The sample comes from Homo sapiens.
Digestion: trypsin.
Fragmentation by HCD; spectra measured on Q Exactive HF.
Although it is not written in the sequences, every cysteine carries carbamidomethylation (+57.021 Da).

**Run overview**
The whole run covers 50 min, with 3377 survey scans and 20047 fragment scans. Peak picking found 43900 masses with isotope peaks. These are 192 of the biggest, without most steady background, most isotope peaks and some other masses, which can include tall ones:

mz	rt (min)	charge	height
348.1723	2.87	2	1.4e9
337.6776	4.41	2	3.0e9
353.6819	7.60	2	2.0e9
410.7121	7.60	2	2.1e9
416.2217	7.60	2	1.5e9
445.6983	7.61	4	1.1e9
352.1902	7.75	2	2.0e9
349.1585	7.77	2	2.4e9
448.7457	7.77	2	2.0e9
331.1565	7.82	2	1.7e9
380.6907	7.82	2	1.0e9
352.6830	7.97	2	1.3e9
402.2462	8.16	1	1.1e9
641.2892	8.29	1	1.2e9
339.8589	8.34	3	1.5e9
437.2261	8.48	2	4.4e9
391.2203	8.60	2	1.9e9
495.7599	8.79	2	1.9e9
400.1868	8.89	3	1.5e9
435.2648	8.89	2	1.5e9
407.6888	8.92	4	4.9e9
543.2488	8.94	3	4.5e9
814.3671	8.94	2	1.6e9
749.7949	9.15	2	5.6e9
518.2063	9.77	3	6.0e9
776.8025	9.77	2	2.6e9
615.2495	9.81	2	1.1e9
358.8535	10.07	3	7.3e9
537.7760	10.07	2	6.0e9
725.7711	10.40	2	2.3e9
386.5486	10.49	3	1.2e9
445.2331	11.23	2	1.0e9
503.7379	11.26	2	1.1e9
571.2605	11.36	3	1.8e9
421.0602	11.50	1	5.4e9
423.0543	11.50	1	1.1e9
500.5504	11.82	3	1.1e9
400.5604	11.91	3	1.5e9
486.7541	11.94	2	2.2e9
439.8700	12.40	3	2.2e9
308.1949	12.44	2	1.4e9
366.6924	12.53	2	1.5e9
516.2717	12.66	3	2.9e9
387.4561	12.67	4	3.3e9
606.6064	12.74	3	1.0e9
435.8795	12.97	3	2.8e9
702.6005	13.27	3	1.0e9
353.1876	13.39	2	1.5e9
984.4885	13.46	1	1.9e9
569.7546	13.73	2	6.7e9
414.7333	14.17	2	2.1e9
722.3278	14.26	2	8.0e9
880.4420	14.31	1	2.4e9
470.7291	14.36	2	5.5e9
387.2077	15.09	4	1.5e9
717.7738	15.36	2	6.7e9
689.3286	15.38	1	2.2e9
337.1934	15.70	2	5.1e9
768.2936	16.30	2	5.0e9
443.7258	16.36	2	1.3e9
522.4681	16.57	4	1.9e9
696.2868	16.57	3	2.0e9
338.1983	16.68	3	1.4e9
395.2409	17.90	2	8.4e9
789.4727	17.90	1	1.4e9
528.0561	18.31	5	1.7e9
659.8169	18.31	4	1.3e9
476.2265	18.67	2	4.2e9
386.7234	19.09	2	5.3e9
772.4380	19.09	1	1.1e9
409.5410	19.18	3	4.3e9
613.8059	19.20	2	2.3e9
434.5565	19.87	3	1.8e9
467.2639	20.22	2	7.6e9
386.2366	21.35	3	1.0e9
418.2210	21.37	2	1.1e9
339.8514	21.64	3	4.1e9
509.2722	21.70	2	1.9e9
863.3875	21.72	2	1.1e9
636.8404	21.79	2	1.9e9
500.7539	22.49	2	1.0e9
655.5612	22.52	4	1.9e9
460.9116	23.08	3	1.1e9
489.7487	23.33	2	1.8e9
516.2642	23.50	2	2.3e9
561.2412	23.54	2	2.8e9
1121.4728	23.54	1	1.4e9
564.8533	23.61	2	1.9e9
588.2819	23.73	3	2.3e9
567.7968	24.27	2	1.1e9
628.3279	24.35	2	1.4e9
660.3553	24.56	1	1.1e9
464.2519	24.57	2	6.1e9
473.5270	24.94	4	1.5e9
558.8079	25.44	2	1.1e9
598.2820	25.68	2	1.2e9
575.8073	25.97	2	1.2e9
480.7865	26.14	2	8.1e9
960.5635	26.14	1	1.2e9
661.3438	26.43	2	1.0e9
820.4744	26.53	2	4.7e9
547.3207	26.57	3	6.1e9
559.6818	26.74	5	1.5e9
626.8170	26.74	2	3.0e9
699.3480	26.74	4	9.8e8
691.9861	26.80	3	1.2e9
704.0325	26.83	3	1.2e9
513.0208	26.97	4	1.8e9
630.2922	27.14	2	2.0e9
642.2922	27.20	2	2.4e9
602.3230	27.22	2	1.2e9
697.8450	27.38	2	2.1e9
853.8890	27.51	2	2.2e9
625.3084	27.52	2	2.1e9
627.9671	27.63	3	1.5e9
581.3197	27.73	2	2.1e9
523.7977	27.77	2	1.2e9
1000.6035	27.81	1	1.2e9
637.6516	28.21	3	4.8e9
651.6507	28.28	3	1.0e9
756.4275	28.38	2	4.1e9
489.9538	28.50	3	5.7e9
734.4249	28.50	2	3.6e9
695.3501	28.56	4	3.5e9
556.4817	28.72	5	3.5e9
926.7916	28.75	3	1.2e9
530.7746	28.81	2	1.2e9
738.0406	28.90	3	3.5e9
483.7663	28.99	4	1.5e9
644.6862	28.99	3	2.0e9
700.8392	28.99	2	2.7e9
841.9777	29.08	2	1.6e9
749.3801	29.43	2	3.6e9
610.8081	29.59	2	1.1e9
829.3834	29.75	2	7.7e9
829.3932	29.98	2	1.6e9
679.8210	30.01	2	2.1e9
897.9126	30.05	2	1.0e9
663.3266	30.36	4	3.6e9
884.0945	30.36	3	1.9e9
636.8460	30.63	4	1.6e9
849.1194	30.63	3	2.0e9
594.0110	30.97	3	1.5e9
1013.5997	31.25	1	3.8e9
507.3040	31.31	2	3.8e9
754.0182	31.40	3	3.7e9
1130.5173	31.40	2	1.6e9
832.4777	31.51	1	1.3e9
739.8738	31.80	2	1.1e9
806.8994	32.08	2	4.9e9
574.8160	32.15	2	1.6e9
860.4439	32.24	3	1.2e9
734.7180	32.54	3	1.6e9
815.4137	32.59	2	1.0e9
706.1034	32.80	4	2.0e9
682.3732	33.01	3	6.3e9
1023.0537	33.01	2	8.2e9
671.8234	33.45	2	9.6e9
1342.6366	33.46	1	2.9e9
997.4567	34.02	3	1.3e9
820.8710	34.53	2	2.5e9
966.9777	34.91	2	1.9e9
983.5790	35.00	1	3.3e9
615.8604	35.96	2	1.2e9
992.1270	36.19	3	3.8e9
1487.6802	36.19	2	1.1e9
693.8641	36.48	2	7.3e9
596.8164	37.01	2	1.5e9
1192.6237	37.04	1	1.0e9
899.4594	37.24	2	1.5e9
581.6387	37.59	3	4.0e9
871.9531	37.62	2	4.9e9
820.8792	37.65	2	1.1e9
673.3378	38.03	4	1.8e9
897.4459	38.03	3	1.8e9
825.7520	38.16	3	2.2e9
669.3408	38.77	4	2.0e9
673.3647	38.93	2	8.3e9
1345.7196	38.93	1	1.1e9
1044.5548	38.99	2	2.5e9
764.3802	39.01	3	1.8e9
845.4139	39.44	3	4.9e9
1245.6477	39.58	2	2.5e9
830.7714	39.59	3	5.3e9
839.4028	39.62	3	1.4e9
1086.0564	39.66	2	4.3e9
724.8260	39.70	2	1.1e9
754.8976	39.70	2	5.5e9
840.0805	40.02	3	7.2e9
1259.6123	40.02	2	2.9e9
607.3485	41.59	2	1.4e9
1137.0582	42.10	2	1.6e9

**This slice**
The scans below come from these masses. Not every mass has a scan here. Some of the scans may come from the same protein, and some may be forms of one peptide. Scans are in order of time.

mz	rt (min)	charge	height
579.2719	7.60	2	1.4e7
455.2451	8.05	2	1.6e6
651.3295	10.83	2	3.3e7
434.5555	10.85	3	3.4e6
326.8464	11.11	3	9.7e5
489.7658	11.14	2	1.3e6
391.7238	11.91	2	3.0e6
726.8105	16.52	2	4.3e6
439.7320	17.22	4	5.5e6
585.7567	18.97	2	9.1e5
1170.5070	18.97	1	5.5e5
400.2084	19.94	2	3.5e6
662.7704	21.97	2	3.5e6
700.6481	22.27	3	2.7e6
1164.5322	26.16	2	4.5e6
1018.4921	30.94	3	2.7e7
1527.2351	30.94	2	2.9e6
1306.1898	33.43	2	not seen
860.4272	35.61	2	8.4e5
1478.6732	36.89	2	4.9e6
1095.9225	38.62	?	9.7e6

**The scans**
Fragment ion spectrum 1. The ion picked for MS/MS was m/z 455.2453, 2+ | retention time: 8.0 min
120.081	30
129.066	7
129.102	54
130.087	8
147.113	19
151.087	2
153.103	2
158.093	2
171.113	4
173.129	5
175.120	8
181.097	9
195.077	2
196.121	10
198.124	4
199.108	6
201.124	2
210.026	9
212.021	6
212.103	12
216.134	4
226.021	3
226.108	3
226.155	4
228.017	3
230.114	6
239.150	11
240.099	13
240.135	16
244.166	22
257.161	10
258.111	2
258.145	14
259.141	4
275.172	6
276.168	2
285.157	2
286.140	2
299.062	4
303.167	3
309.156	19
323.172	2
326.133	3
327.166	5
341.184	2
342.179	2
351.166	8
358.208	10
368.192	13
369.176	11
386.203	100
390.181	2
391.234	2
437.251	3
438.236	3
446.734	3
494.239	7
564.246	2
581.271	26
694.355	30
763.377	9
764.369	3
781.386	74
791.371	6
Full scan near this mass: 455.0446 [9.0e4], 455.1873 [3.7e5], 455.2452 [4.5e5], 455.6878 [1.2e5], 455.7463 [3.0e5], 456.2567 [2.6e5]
Assignments: y1 +R (175.120); y2 +T (276.168); y4 +SM (494.239); y5 +S (581.271); y6 +L (694.355); y7 +S (781.386); b2 +KS (216.134); b7^2 (368.192); y1-NH3 (158.093); y2-NH3 (259.141); y3-NH3 (390.181); y5-NH3 (564.246); y7-H2O (763.377); b2-H2O (198.124); b2-NH3 (199.108); b6-NH3^2 (309.156); precursor-NH3^2 (446.734)
Likeliest peptide: KSLSSMTR (confidence 99%)
Protein: Coagulation factor XII (F12, P00748)

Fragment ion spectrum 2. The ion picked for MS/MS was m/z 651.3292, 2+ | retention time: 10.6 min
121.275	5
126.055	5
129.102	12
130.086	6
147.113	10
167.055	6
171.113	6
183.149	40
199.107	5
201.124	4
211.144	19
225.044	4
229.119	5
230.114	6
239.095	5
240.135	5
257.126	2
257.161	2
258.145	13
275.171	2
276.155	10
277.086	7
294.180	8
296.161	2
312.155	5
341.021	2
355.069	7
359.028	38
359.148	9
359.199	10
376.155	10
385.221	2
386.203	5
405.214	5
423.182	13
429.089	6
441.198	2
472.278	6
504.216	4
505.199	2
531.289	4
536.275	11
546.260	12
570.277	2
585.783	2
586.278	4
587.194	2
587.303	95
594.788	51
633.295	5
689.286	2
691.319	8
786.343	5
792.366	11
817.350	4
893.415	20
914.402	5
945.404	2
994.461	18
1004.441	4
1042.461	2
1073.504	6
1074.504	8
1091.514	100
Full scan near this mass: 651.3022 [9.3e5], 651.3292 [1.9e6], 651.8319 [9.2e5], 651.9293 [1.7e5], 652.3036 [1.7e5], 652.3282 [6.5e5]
Assignments: y1 +K (147.113); y2 +Q (275.171); y4 +QQ (531.289); y5 +C (691.319); y6 +T (792.366); y7 +T (893.415); y8 +T (994.461); y9 +P (1091.514); y9^2 (546.260); y10^2 +P (594.788); b2 +LP (211.144); y1-H2O (129.102); y1-NH3 (130.086); y2-H2O (257.161); y2-NH3 (258.145); y3-H2O (385.221); y3-NH3 (386.203); y9-H2O (1073.504); y10-H2O^2 (585.783); y10-NH3^2 (586.278); a2 (183.149); int PT-CO (171.113); int PT (199.107); int QQ (257.126); int PPT (296.161)
Likeliest peptide: LPPTTTCQQQK (confidence 99%)
Protein: Complement factor B (CFB, P00751)

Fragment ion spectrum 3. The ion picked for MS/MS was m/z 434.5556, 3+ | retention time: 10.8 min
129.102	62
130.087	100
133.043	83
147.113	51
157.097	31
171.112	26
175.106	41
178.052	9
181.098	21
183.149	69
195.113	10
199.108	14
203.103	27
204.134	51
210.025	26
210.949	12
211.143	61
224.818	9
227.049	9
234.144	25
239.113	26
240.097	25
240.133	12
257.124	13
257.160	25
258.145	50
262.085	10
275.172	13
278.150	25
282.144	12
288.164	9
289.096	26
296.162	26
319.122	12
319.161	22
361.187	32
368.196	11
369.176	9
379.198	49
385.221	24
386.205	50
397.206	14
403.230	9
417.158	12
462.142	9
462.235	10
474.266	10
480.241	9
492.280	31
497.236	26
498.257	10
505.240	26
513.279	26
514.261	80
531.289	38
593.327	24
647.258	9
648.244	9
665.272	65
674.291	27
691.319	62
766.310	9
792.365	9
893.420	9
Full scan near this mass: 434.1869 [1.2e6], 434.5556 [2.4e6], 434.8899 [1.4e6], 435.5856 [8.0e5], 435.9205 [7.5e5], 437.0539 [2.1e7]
The same neutral mass as scan 2, in a different charge state and at about the same time. The peaks in common include scan 2's b2, y1, y2, y4, y5, y6 and y7.
Assignments: y1 +K (147.113); y2 +Q (275.172); y3 +Q (403.230); y4 +Q (531.289); y5 +C (691.319); y6 +T (792.365); y7 +T (893.420); b2 +LP (211.143); y1-H2O (129.102); y1-NH3 (130.087); y2-H2O (257.160); y2-NH3 (258.145); y3-H2O (385.221); y3-NH3 (386.205); y4-H2O (513.279); y4-NH3 (514.261); y5-NH3 (674.291); b5-H2O (492.280); b6-H2O (593.327); a2 (183.149); int PPT-H2O (278.150); int PPT (296.162); int PPTT (397.206); int CQQ (417.158); int PPTTT (498.257); immonium C(cam) (133.043)
Likeliest peptide: LPPTTTCQQQK (confidence 99%)
Protein: Complement factor B (CFB, P00751)

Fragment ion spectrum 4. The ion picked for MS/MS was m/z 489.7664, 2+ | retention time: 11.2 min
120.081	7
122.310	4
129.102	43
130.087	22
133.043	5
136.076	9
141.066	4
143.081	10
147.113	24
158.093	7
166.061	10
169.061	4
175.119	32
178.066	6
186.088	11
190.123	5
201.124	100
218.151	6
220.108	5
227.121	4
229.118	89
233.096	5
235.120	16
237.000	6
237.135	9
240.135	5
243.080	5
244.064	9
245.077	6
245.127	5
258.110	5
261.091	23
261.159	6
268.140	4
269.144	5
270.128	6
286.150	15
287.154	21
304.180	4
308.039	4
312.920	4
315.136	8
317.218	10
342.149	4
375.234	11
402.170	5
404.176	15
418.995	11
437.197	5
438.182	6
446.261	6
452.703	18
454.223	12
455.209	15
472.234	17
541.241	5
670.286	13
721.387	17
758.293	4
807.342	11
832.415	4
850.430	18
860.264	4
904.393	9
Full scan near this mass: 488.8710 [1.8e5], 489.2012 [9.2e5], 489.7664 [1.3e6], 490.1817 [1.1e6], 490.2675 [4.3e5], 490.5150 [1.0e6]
Assignments: y1 +K (147.113); y3 +GL (317.218); y4 +E (446.261); y6 +FQ (721.387); y7 +E (850.430); b7 (832.415); y1-H2O (129.102); y1-NH3 (130.087); b2-H2O (240.135); immonium F (120.081)
Likeliest peptide: KEFQEGLK (confidence 90%)
Protein: Cholinesterase (BCHE, P06276)

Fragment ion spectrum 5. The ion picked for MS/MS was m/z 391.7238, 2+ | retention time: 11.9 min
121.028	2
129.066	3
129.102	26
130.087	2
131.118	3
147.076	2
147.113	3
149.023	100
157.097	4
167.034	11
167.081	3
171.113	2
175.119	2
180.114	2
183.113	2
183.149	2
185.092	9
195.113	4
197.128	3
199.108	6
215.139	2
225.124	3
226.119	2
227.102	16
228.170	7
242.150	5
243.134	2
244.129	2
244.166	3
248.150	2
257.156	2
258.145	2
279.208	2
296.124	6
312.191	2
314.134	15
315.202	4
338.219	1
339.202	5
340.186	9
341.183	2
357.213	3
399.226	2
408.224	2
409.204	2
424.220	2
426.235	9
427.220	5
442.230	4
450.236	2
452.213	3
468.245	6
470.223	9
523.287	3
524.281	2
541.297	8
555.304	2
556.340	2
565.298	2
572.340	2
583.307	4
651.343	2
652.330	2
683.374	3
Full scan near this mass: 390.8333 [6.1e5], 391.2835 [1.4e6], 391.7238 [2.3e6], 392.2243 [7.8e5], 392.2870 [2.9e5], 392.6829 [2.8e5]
Assignments: y1 +K (147.113); y3 +PA (315.202); b2 +EK (258.145); b4 +P(+15.99)P (468.245); b5 +P (565.298); y1-H2O (129.102); y1-NH3 (130.087); b4-H2O (450.236)
Likeliest peptide: EKP(+15.99)PPAK (confidence 15%); EKPP(+15.99)PAK (confidence 15%)
Too few site-determining ions to place the modification firmly.
Protein: Titin (TTN, Q8WZ42), if the peptide is right

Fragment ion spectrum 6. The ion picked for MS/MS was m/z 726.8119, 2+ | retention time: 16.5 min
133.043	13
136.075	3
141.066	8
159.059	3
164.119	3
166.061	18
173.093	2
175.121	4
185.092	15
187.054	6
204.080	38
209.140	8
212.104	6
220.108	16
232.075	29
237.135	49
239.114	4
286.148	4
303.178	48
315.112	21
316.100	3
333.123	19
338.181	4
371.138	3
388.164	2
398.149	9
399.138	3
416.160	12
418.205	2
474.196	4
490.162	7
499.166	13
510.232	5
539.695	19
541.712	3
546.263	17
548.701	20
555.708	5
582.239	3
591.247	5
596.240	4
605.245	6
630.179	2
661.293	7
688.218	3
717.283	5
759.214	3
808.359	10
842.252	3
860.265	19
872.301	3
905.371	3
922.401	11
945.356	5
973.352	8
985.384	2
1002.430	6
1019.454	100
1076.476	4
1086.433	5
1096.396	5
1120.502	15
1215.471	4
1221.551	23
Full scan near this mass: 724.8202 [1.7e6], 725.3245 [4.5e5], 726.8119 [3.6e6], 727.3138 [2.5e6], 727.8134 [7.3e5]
Assignments: y1 +R (175.121); y2 +Q (303.178); y3 +D (418.205); y4 +Q (546.263); y5 +D (661.293); y6 +F (808.359); y7 +N (922.401); y8 +P (1019.454); y8^2 (510.232); y9 +T (1120.502); y10 +T (1221.551); b2 +CA (232.075); b3 +T (333.123); y2-NH3 (286.148); y7-NH3 (905.371); y8-NH3 (1002.430); b3-H2O (315.112); b4-H2O (416.160); a1 (133.043); a2 (204.080); int AT (173.093); int PN (212.104); int PNFD (474.196); int PNFDQD (717.283)
Likeliest peptide: CATTPNFDQDQR (confidence 99%)
Protein: Coagulation factor XII (F12, P00748)

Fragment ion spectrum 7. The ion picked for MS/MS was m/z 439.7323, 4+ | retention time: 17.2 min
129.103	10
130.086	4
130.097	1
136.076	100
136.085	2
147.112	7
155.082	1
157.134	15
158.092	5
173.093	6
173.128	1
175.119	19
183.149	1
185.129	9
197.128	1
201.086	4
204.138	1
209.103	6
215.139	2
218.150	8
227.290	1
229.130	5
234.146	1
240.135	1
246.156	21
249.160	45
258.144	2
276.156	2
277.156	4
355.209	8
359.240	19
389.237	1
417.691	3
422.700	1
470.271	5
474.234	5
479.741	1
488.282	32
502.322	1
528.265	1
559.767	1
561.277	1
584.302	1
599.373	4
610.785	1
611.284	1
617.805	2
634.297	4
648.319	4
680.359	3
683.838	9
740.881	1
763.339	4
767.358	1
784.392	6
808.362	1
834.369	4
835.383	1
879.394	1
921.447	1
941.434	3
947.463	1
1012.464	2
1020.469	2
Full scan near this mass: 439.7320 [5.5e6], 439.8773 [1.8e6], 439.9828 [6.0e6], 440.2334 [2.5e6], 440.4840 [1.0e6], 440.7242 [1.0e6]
Assignments: y1 +K (147.112); b6 (634.297); b7 +E (763.339); b8 +A (834.369); b8^2 (417.691); b9 +L (947.463); b9^2 (474.234); y1-H2O (129.103); y1-NH3 (130.086)
Likeliest peptide: SRMTASEALQHPWLK as its M+1 isotope (confidence 45%)
Protein: Titin (TTN, Q8WZ42), if the peptide is right

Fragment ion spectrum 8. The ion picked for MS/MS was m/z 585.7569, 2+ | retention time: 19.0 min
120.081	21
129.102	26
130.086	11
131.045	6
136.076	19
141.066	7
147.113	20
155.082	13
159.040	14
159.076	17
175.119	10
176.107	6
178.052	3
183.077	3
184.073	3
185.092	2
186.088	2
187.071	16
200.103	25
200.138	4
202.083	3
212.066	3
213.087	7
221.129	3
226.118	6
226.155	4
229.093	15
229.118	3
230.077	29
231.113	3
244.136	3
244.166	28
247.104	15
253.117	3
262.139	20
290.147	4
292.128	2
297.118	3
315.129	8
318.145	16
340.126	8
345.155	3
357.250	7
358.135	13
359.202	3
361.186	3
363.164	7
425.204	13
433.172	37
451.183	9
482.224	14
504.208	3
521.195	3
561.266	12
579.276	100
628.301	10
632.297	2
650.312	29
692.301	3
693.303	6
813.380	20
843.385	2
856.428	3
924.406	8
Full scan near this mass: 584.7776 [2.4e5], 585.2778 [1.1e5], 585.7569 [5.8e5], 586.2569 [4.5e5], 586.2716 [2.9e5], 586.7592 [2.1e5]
Assignments: y1 +K (147.113); y2 +D (262.139); y3 +Y (425.204); y4 +G (482.224); y5 +P (579.276); y6 +A (650.312); y7 +Y (813.380); b1 +(+43.01)-D (159.040); b2 +A (230.077); b3 +Q (358.135); b4 +Y (521.195); y1-H2O (129.102); y1-NH3 (130.086); y5-H2O (561.266); y6-H2O (632.297); y8-NH3 (924.406); b2-H2O (212.066); b3-H2O (340.126); a1 (131.045); a2 (202.083); int PG (155.082); int AQ (200.103); int APG (226.118); int QY (292.128); int PGY (318.145); int AQY (363.164); int PGYD (433.172); immonium Y (136.076)
Likeliest peptide: (+43.01)-DAQYAPGYDK (confidence 90%)
Protein: Complement factor B (CFB, P00751)

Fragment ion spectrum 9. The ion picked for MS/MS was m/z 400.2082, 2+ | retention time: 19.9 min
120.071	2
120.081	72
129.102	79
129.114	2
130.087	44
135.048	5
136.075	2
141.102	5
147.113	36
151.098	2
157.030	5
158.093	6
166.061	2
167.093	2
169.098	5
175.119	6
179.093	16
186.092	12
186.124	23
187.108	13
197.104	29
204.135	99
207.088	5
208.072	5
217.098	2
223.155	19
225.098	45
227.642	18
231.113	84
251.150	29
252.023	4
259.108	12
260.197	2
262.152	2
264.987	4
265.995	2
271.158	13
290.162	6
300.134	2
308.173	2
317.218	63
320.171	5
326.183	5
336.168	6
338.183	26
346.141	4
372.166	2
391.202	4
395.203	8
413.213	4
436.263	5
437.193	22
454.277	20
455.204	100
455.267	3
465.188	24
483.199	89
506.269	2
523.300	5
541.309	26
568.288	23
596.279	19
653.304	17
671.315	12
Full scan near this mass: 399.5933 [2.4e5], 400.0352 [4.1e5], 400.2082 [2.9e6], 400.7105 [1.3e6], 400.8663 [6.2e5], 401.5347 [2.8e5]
Assignments: y1 +K (147.113); y2 +G (204.135); y3 +L (317.218); y4 +H (454.277); y4^2 (227.642); y5 +S (541.309); y5^2 (271.158); b2 +(-18.01)-EF (259.108); b3 +S (346.141); b4 +H (483.199); b5 +L (596.279); b6 +G (653.304); y1-H2O (129.102); y1-NH3 (130.087); y2-H2O (186.124); y2-NH3 (187.108); y4-H2O (436.263); y5-H2O (523.300); y5-H2O^2 (262.152); b4-H2O (465.188); a2 (231.113); a4 (455.204); a5 (568.288); precursor-H2O^2 (391.202); int SH-CO (197.104); int SH-H2O (207.088); int HL-CO (223.155); int SH (225.098); int HL (251.150); int HLG (308.173); int SHL-H2O (320.171); int SHL (338.183); int FSH (372.166); int SHLG (395.203); immonium F (120.081)
Likeliest peptide: (-18.01)-EFSHLGK (confidence 70%)
Protein: Vitamin D-binding protein (GC, P02774), if the peptide is right

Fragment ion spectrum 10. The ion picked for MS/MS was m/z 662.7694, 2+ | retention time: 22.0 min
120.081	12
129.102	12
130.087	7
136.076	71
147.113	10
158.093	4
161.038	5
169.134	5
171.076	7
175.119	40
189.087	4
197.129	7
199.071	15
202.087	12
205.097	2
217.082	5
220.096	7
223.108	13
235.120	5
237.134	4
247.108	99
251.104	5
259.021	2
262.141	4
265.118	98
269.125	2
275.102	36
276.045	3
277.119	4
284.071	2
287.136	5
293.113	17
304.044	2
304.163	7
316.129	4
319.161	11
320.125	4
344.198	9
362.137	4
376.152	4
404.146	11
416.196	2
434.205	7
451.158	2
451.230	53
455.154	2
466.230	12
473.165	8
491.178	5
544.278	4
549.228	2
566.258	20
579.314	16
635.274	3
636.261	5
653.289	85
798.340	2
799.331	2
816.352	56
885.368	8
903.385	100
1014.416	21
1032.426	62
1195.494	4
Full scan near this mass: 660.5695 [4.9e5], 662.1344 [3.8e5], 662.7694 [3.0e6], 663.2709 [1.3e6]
Assignments: y1 +R (175.119); y2 +E (304.163); y3 +F (451.230); y4 +D (566.258); y5 +S (653.289); y6 +Y (816.352); y7 +S (903.385); y8 +E (1032.426); y9 +Y (1195.494); b2 +EY (293.113); y1-NH3 (158.093); y2-NH3 (287.136); y3-NH3 (434.205); y4-NH3 (549.228); y5-H2O (635.274); y5-NH3 (636.261); y6-H2O (798.340); y6-NH3 (799.331); y7-H2O (885.368); y8-H2O (1014.416); b2-H2O (275.102); b3-H2O (404.146); b4-H2O (491.178); a2 (265.118); int ES-CO (189.087); int ES-H2O (199.071); int ES (217.082); int SY-CO (223.108); int SY (251.104); int FE (277.119); immonium F (120.081); immonium Y (136.076)
Likeliest peptide: EYESYSDFER (confidence 99%)
Protein: Complement component C8 beta chain (C8B, P07358)

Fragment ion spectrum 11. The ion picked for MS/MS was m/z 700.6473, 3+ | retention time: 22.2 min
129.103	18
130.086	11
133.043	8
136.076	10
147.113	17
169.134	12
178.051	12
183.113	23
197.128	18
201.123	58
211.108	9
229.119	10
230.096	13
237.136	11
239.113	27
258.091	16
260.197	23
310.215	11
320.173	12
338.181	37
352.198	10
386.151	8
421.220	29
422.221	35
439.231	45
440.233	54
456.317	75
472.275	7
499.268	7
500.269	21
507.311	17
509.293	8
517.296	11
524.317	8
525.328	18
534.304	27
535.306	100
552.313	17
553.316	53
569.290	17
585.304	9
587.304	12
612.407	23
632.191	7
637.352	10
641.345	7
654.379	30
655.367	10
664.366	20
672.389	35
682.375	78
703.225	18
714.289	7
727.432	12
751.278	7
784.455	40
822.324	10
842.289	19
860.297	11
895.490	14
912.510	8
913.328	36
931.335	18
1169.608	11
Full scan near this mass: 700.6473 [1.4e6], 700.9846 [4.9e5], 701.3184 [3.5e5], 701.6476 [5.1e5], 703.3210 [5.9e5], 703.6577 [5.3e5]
Assignments: y1 +K (147.113); y2 +L (260.197); y4 +PV (456.317); y6 +GV (612.407); y7 +N(+0.98) (727.432); y8 +G (784.455); y9 +Q (912.510); y11 +PC (1169.608); y11^2 (585.304); b2 +EV (229.119); b7 (860.297); b8 +A (931.335); y1-H2O (129.103); y1-NH3 (130.086); y9-NH3 (895.490); b2-H2O (211.108); b7-H2O (842.289); b8-H2O (913.328); a2 (201.123); int PVL (310.215); int PCQ (386.151); immonium C(cam) (133.043)
Likeliest peptide: EVSSCHCAPCQGN(+0.98)GVPVLK (confidence 99%)
Protein: Complement component C8 beta chain (C8B, P07358)

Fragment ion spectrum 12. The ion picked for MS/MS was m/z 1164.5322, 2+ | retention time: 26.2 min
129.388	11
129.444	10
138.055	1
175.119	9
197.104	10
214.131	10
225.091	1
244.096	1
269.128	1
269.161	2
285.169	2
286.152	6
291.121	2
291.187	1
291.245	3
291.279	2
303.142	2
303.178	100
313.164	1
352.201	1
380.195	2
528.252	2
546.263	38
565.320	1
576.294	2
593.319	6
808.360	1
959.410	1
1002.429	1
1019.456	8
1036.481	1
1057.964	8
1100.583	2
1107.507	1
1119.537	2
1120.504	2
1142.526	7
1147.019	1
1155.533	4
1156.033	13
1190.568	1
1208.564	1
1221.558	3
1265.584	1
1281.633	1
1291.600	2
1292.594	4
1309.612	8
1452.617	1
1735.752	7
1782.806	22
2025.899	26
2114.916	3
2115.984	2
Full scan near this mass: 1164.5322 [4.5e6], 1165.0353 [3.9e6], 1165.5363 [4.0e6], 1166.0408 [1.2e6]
Compared with scan 6, the neutral mass is about 875.44 Da heavier. The peaks in common include that scan's y1, y2, y4, y6, y8, y9 and y10. Moved by the same mass: scan 6's b3 to 1208.564 (b11 here).
Assignments: y1 +R (175.119); y2 +Q (303.178); y4 +QD (546.263); y6 +FD (808.360); y8 +PN (1019.456); y9 +T (1120.504); y10 +T (1221.558); y11 +A (1292.594); y12 +C (1452.617); y14 +PW (1735.752); y18^2 (1057.964); b2 +GR (214.131); b6 (593.319); b9 +PWC (1036.481); b11 +AT (1208.564); b12 +T (1309.612); b16 (1782.806); b18 +QD (2025.899); y2-H2O (285.169); y2-NH3 (286.152); y4-H2O (528.252); y8-NH3 (1002.429); b2-NH3 (197.104); b6-NH3 (576.294); b12-H2O (1291.600); a6 (565.320); precursor-H2O^2 (1155.533); int PGPQ (380.195)
Likeliest peptide: GRPGPQPWCATTPNFDQDQR (confidence 99%)
Protein: Coagulation factor XII (F12, P00748)

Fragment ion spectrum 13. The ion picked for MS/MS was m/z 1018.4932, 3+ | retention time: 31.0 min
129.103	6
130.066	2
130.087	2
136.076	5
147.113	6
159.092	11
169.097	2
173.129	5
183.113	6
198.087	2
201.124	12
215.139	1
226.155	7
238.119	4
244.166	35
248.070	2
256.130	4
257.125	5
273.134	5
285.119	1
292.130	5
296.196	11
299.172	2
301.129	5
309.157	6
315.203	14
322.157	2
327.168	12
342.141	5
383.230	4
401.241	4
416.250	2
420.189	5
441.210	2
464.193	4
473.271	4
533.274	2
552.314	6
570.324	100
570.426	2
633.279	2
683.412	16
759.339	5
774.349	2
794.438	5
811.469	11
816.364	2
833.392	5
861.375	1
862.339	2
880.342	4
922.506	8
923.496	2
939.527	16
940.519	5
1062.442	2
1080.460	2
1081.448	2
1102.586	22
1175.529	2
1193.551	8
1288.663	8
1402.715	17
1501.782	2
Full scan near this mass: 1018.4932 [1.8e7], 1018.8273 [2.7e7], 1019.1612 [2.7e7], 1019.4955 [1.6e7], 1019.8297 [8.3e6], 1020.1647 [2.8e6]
Assignments: y1 +K (147.113); y2 +P (244.166); y3 +A (315.203); y4 +T (416.250); y5 +G (473.271); y6 +P (570.324); y7 +L (683.412); y8 +Q (811.469); y9 +Q (939.527); y10 +Y (1102.586); y11 +W (1288.663); y12 +N (1402.715); y13 +V (1501.782); b2 +VT (201.124); b4 +IS (401.241); b11 (1080.460); b12 +I (1193.551); y1-H2O (129.103); y1-NH3 (130.087); y2-H2O (226.155); y6-H2O (552.314); y8-NH3 (794.438); y9-NH3 (922.506); b2-H2O (183.113); b3-H2O (296.196); b4-H2O (383.230); b8-H2O (774.349); b9-H2O (861.375); b11-H2O (1062.442); b12-H2O (1175.529); a2 (173.129); int AP (169.097); int TI (215.139); int PGT-H2O (238.119); int SC (248.070); int PGT (256.130); int QQ (257.125); int NW-CO (273.134); int YQ (292.130); int NW (301.129); int PGTA (327.168); int YQQ (420.189); int NWY (464.193); int YQQL (533.274); immonium Y (136.076); immonium W (159.092)
Likeliest peptide: VTISCSGSSSNIGSNTVNWYQQLPGTAPK (confidence 99%)
Protein: Immunoglobulin lambda variable 1-44 (IGLV1-44, P01699)

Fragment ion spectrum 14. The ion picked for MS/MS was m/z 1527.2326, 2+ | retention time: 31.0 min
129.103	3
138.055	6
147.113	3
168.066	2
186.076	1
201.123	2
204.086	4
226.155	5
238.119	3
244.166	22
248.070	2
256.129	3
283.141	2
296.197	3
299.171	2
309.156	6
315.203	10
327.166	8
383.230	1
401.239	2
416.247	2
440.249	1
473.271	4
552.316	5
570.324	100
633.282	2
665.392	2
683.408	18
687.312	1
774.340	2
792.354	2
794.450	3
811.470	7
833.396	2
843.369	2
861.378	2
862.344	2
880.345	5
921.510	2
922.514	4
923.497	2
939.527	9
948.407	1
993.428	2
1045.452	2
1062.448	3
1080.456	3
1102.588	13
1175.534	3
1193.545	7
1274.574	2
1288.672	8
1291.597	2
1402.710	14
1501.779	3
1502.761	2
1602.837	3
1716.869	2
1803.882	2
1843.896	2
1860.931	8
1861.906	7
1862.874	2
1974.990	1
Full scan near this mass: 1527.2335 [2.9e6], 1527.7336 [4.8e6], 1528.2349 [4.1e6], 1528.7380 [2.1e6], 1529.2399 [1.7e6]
The same neutral mass as scan 13, in a different charge state and at about the same time. The peaks in common include that scan's y6, y7, y8, y9, y10, y11, y12 and y13.
Assignments: y1 +K (147.113); y2 +P (244.166); y3 +A (315.203); y4 +T (416.247); y5 +G (473.271); y6 +P (570.324); y7 +L (683.408); y8 +Q (811.470); y9 +Q (939.527); y10 +Y (1102.588); y11 +W (1288.672); y12 +N (1402.710); y13 +V (1501.779); y14 +T (1602.837); y15 +N (1716.869); y17 +GS (1860.931); b2 +VT (201.123); b4 +IS (401.239); b8 (792.354); b11 +SSN (1080.456); b12 +I (1193.545); y1-H2O (129.103); y2-H2O (226.155); y6-H2O (552.316); y7-H2O (665.392); y9-H2O (921.510); y17-NH3 (1843.896); b3-H2O (296.197); b4-H2O (383.230); b7-H2O (687.312); b8-H2O (774.340); b9-H2O (861.378); b10-H2O (948.407); b11-H2O (1062.448); b12-H2O (1175.534); int PGT-H2O (238.119); int SC (248.070); int PGT (256.129); int PGTA (327.166)
Likeliest peptide: VTISCSGSSSNIGSNTVNWYQQLPGTAPK (confidence 99%)
Protein: Immunoglobulin lambda variable 1-44 (IGLV1-44, P01699)

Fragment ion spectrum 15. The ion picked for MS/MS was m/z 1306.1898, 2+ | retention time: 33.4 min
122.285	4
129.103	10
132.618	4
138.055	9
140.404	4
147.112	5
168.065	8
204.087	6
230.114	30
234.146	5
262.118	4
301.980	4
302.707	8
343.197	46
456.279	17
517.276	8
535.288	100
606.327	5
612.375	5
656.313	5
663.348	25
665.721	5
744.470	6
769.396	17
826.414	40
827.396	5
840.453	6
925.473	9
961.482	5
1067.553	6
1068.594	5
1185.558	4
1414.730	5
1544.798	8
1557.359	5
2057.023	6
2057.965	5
Assignments: y1 +K (147.112); y2 +S (234.146); y5 +PGF (535.288); y6 +A (606.327); y7 +G (663.348); y8 +Y (826.414); y9 +V (925.473); y14 (1414.730); y20 (2057.023); b2 +TQ (230.114); b3 +I (343.197); b4 +L (456.279); b6 +VG (612.375); b10 (1068.594); y1-H2O (129.103); y5-H2O (517.276)
Likeliest peptide: TQILVGVNKDEGTAFLVYGAPGFSK (confidence 99%)
Protein: Cholinesterase (BCHE, P06276)

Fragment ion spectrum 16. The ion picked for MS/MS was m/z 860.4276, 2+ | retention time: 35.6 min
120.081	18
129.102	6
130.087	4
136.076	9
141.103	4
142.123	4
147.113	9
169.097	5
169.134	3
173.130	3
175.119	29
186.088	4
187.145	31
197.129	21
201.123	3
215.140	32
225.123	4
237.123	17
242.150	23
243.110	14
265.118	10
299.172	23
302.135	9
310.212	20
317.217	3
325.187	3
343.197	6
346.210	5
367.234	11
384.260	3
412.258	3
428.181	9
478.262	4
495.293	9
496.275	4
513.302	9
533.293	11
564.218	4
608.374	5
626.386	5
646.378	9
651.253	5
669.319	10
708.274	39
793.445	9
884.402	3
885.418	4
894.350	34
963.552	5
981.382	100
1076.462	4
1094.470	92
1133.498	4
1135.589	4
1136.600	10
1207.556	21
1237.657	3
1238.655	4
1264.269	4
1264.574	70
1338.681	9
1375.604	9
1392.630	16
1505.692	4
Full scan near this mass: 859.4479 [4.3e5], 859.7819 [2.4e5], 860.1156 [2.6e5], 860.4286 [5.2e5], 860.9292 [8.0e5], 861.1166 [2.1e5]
Assignments: y1 +R (175.119); y5 (564.218); y6 +S (651.253); y7 +G (708.274); y8 +W (894.350); y9 +S (981.382); y10 +I (1094.470); y11 +I (1207.556); y12 +G (1264.574); y13 +Q (1392.630); b2 +LT (215.140); b5 +LQG (513.302); b6 +I (626.386); y10-H2O (1076.462); y13-NH3 (1375.604); b2-H2O (197.129); b3-H2O (310.212); b5-H2O (495.293); b5-NH3 (496.275); b6-H2O (608.374); a2 (187.145); int IS-CO (173.130); int QG (186.088); int IS (201.123); int LQ (242.150); int LQG (299.172); int TLQ-H2O (325.187); int TLQ (343.197); int LQGI (412.258)
Likeliest peptide: LTLQGIISWGSGCGDR (confidence 99%)
Protein: Coagulation factor XII (F12, P00748)

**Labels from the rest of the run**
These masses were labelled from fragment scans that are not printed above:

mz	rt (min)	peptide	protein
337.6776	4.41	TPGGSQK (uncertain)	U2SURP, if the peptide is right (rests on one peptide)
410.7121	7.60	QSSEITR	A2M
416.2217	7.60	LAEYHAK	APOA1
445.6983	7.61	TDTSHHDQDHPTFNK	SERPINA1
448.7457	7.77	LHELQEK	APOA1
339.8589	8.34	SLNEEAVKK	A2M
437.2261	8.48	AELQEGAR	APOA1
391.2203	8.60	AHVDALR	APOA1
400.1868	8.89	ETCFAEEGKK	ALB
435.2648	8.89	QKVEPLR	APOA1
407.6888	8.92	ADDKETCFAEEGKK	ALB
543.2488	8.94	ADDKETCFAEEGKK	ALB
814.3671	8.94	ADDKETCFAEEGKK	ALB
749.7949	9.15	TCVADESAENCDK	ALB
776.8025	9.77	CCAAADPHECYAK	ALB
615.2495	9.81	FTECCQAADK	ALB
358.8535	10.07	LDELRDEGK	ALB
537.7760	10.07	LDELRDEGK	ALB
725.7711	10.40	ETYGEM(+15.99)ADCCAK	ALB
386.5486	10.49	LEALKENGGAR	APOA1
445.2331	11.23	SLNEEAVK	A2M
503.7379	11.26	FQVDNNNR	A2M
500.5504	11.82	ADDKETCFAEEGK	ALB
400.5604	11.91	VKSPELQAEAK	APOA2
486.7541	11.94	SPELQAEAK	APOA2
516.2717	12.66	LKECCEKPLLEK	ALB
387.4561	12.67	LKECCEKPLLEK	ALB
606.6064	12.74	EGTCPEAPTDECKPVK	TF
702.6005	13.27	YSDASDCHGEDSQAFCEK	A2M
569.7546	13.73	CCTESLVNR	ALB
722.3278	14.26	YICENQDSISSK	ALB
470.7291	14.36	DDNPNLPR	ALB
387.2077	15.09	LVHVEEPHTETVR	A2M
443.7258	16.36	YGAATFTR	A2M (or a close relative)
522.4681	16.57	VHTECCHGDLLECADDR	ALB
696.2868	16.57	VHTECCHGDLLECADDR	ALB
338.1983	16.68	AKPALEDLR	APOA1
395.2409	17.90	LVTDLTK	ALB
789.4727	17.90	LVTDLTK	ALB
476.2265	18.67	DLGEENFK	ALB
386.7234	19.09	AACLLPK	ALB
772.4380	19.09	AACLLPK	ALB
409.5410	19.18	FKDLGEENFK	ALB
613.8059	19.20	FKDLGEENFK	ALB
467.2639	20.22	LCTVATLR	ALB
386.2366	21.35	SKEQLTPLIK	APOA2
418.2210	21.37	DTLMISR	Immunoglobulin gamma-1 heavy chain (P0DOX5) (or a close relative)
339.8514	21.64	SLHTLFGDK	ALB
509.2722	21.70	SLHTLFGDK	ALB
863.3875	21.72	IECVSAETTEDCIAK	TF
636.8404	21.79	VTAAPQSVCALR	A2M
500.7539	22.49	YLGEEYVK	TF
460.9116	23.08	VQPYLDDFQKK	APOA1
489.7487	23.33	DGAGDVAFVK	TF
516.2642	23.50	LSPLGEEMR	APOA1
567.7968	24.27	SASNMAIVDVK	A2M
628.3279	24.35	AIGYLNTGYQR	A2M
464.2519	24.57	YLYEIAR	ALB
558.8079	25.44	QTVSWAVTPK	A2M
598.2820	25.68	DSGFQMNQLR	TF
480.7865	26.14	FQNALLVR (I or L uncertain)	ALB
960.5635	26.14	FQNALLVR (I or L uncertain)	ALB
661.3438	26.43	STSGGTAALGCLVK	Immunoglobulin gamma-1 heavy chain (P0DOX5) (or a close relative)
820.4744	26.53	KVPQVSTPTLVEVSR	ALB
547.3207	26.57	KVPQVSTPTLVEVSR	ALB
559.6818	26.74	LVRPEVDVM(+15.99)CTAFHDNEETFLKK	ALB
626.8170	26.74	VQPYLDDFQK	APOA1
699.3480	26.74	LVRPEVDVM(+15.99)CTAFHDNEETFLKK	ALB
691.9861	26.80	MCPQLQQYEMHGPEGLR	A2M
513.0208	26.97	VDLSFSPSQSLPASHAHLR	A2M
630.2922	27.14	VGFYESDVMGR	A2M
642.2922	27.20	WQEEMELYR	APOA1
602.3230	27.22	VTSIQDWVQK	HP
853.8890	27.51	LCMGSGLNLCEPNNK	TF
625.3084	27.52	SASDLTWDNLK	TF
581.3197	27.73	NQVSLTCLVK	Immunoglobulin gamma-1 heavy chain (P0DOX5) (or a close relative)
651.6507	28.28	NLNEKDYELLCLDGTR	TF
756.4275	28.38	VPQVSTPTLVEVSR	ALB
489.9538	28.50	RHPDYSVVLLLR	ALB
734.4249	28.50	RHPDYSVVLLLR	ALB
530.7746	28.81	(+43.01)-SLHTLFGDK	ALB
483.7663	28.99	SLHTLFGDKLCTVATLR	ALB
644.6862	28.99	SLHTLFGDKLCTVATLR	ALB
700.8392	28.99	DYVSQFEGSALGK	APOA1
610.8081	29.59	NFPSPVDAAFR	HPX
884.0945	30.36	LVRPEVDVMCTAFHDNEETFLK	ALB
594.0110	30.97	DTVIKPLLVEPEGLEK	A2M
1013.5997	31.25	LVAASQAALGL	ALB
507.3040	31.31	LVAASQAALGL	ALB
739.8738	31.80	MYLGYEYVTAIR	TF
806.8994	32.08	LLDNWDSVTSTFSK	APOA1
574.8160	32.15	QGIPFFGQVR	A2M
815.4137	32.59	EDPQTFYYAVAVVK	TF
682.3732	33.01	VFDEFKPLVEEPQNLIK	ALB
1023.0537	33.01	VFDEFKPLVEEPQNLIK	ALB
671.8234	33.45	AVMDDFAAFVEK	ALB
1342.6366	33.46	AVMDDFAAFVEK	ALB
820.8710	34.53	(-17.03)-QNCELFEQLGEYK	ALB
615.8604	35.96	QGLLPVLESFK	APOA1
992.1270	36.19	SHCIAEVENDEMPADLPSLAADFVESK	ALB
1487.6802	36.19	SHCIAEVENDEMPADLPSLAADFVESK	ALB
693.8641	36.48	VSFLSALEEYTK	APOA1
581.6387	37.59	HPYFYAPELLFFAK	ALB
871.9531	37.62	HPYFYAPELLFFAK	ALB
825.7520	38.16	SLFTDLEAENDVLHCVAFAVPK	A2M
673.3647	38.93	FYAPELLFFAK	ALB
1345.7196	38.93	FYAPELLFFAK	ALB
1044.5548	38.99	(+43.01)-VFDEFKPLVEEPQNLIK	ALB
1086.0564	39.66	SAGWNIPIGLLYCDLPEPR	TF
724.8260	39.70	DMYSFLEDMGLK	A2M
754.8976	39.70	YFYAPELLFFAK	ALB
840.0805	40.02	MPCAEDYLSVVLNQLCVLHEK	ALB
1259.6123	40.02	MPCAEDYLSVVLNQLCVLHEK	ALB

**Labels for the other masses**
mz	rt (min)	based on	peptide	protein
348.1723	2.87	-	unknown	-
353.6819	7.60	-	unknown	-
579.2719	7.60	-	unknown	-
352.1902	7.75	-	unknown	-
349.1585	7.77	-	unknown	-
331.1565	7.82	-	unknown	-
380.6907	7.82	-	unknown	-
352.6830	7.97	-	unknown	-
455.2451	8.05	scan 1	KSLSSMTR	F12
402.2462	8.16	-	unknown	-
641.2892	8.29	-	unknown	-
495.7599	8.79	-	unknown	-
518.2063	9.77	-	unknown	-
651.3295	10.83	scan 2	LPPTTTCQQQK	CFB
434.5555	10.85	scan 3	LPPTTTCQQQK	CFB
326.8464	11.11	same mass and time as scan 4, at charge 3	KEFQEGLK	BCHE
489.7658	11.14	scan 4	KEFQEGLK	BCHE
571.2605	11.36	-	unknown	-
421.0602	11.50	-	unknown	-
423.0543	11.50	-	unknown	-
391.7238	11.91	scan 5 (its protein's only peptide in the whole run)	EKP(+15.99)PPAK (only a guess)	TTN, if the peptide is right (rests on one peptide)
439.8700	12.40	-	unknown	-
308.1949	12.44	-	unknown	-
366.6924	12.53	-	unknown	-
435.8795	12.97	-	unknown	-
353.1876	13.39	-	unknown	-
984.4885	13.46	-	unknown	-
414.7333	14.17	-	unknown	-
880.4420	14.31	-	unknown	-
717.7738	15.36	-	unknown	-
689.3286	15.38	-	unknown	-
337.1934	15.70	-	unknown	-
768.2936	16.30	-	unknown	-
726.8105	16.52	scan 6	CATTPNFDQDQR	F12
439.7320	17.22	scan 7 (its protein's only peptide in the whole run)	SRMTASEALQHPWLK as its M+1 isotope (only a guess)	TTN, if the peptide is right (rests on one peptide)
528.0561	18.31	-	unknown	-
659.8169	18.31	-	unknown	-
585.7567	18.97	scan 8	(+43.01)-DAQYAPGYDK	CFB
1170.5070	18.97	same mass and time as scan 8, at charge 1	(+43.01)-DAQYAPGYDK	CFB
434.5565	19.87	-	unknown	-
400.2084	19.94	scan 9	(-18.01)-EFSHLGK (uncertain)	GC, if the peptide is right
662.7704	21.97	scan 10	EYESYSDFER	C8B
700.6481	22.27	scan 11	EVSSCHCAPCQGN(+0.98)GVPVLK	C8B
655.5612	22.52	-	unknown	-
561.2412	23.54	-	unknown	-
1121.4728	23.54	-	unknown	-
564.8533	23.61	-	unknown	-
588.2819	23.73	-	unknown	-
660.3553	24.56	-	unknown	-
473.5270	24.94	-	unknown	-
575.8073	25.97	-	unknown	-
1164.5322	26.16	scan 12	GRPGPQPWCATTPNFDQDQR	F12
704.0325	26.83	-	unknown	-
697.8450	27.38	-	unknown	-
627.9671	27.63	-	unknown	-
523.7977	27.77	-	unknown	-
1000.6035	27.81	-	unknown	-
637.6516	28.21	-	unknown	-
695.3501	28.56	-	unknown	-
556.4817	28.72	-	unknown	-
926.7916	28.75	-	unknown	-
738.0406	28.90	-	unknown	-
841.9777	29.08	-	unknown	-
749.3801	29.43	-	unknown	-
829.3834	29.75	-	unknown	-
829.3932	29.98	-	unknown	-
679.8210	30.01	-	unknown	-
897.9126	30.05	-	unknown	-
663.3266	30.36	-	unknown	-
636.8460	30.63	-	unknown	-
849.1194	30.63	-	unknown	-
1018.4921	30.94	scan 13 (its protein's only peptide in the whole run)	VTISCSGSSSNIGSNTVNWYQQLPGTAPK	IGLV1-44 (rests on one peptide)
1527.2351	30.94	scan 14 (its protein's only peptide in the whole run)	VTISCSGSSSNIGSNTVNWYQQLPGTAPK	IGLV1-44 (rests on one peptide)
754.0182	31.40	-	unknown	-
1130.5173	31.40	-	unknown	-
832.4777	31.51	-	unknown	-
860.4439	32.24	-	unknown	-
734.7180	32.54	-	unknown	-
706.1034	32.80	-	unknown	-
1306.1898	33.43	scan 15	TQILVGVNKDEGTAFLVYGAPGFSK	BCHE
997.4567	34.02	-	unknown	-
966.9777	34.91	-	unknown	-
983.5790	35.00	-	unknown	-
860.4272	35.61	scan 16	LTLQGIISWGSGCGDR	F12
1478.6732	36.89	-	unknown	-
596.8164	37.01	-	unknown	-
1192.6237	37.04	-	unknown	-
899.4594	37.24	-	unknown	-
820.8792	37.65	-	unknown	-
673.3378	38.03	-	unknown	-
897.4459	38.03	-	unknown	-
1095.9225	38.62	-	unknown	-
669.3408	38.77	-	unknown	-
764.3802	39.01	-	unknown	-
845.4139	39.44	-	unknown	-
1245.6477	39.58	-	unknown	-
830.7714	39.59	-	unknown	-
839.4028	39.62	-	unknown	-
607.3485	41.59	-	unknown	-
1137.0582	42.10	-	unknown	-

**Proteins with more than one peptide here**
- Scans 1, 6, 12 and 16: 4 peptides of Coagulation factor XII (F12, P00748). These scans cover residues 65-84, 365-372 and 578-593 of its 615 residues.
- Scans 2, 3 and 8: 2 peptides of Complement factor B (CFB, P00751). These scans cover residues 609-619 and 659-668 of its 764 residues.
- Scans 4 and 15: 2 peptides of Cholinesterase (BCHE, P06276). These scans cover residues 343-367 and 376-383 of its 602 residues.
- Scans 10 and 11: 2 peptides of Complement component C8 beta chain (C8B, P07358). These scans cover residues 233-242 and 499-517 of its 591 residues.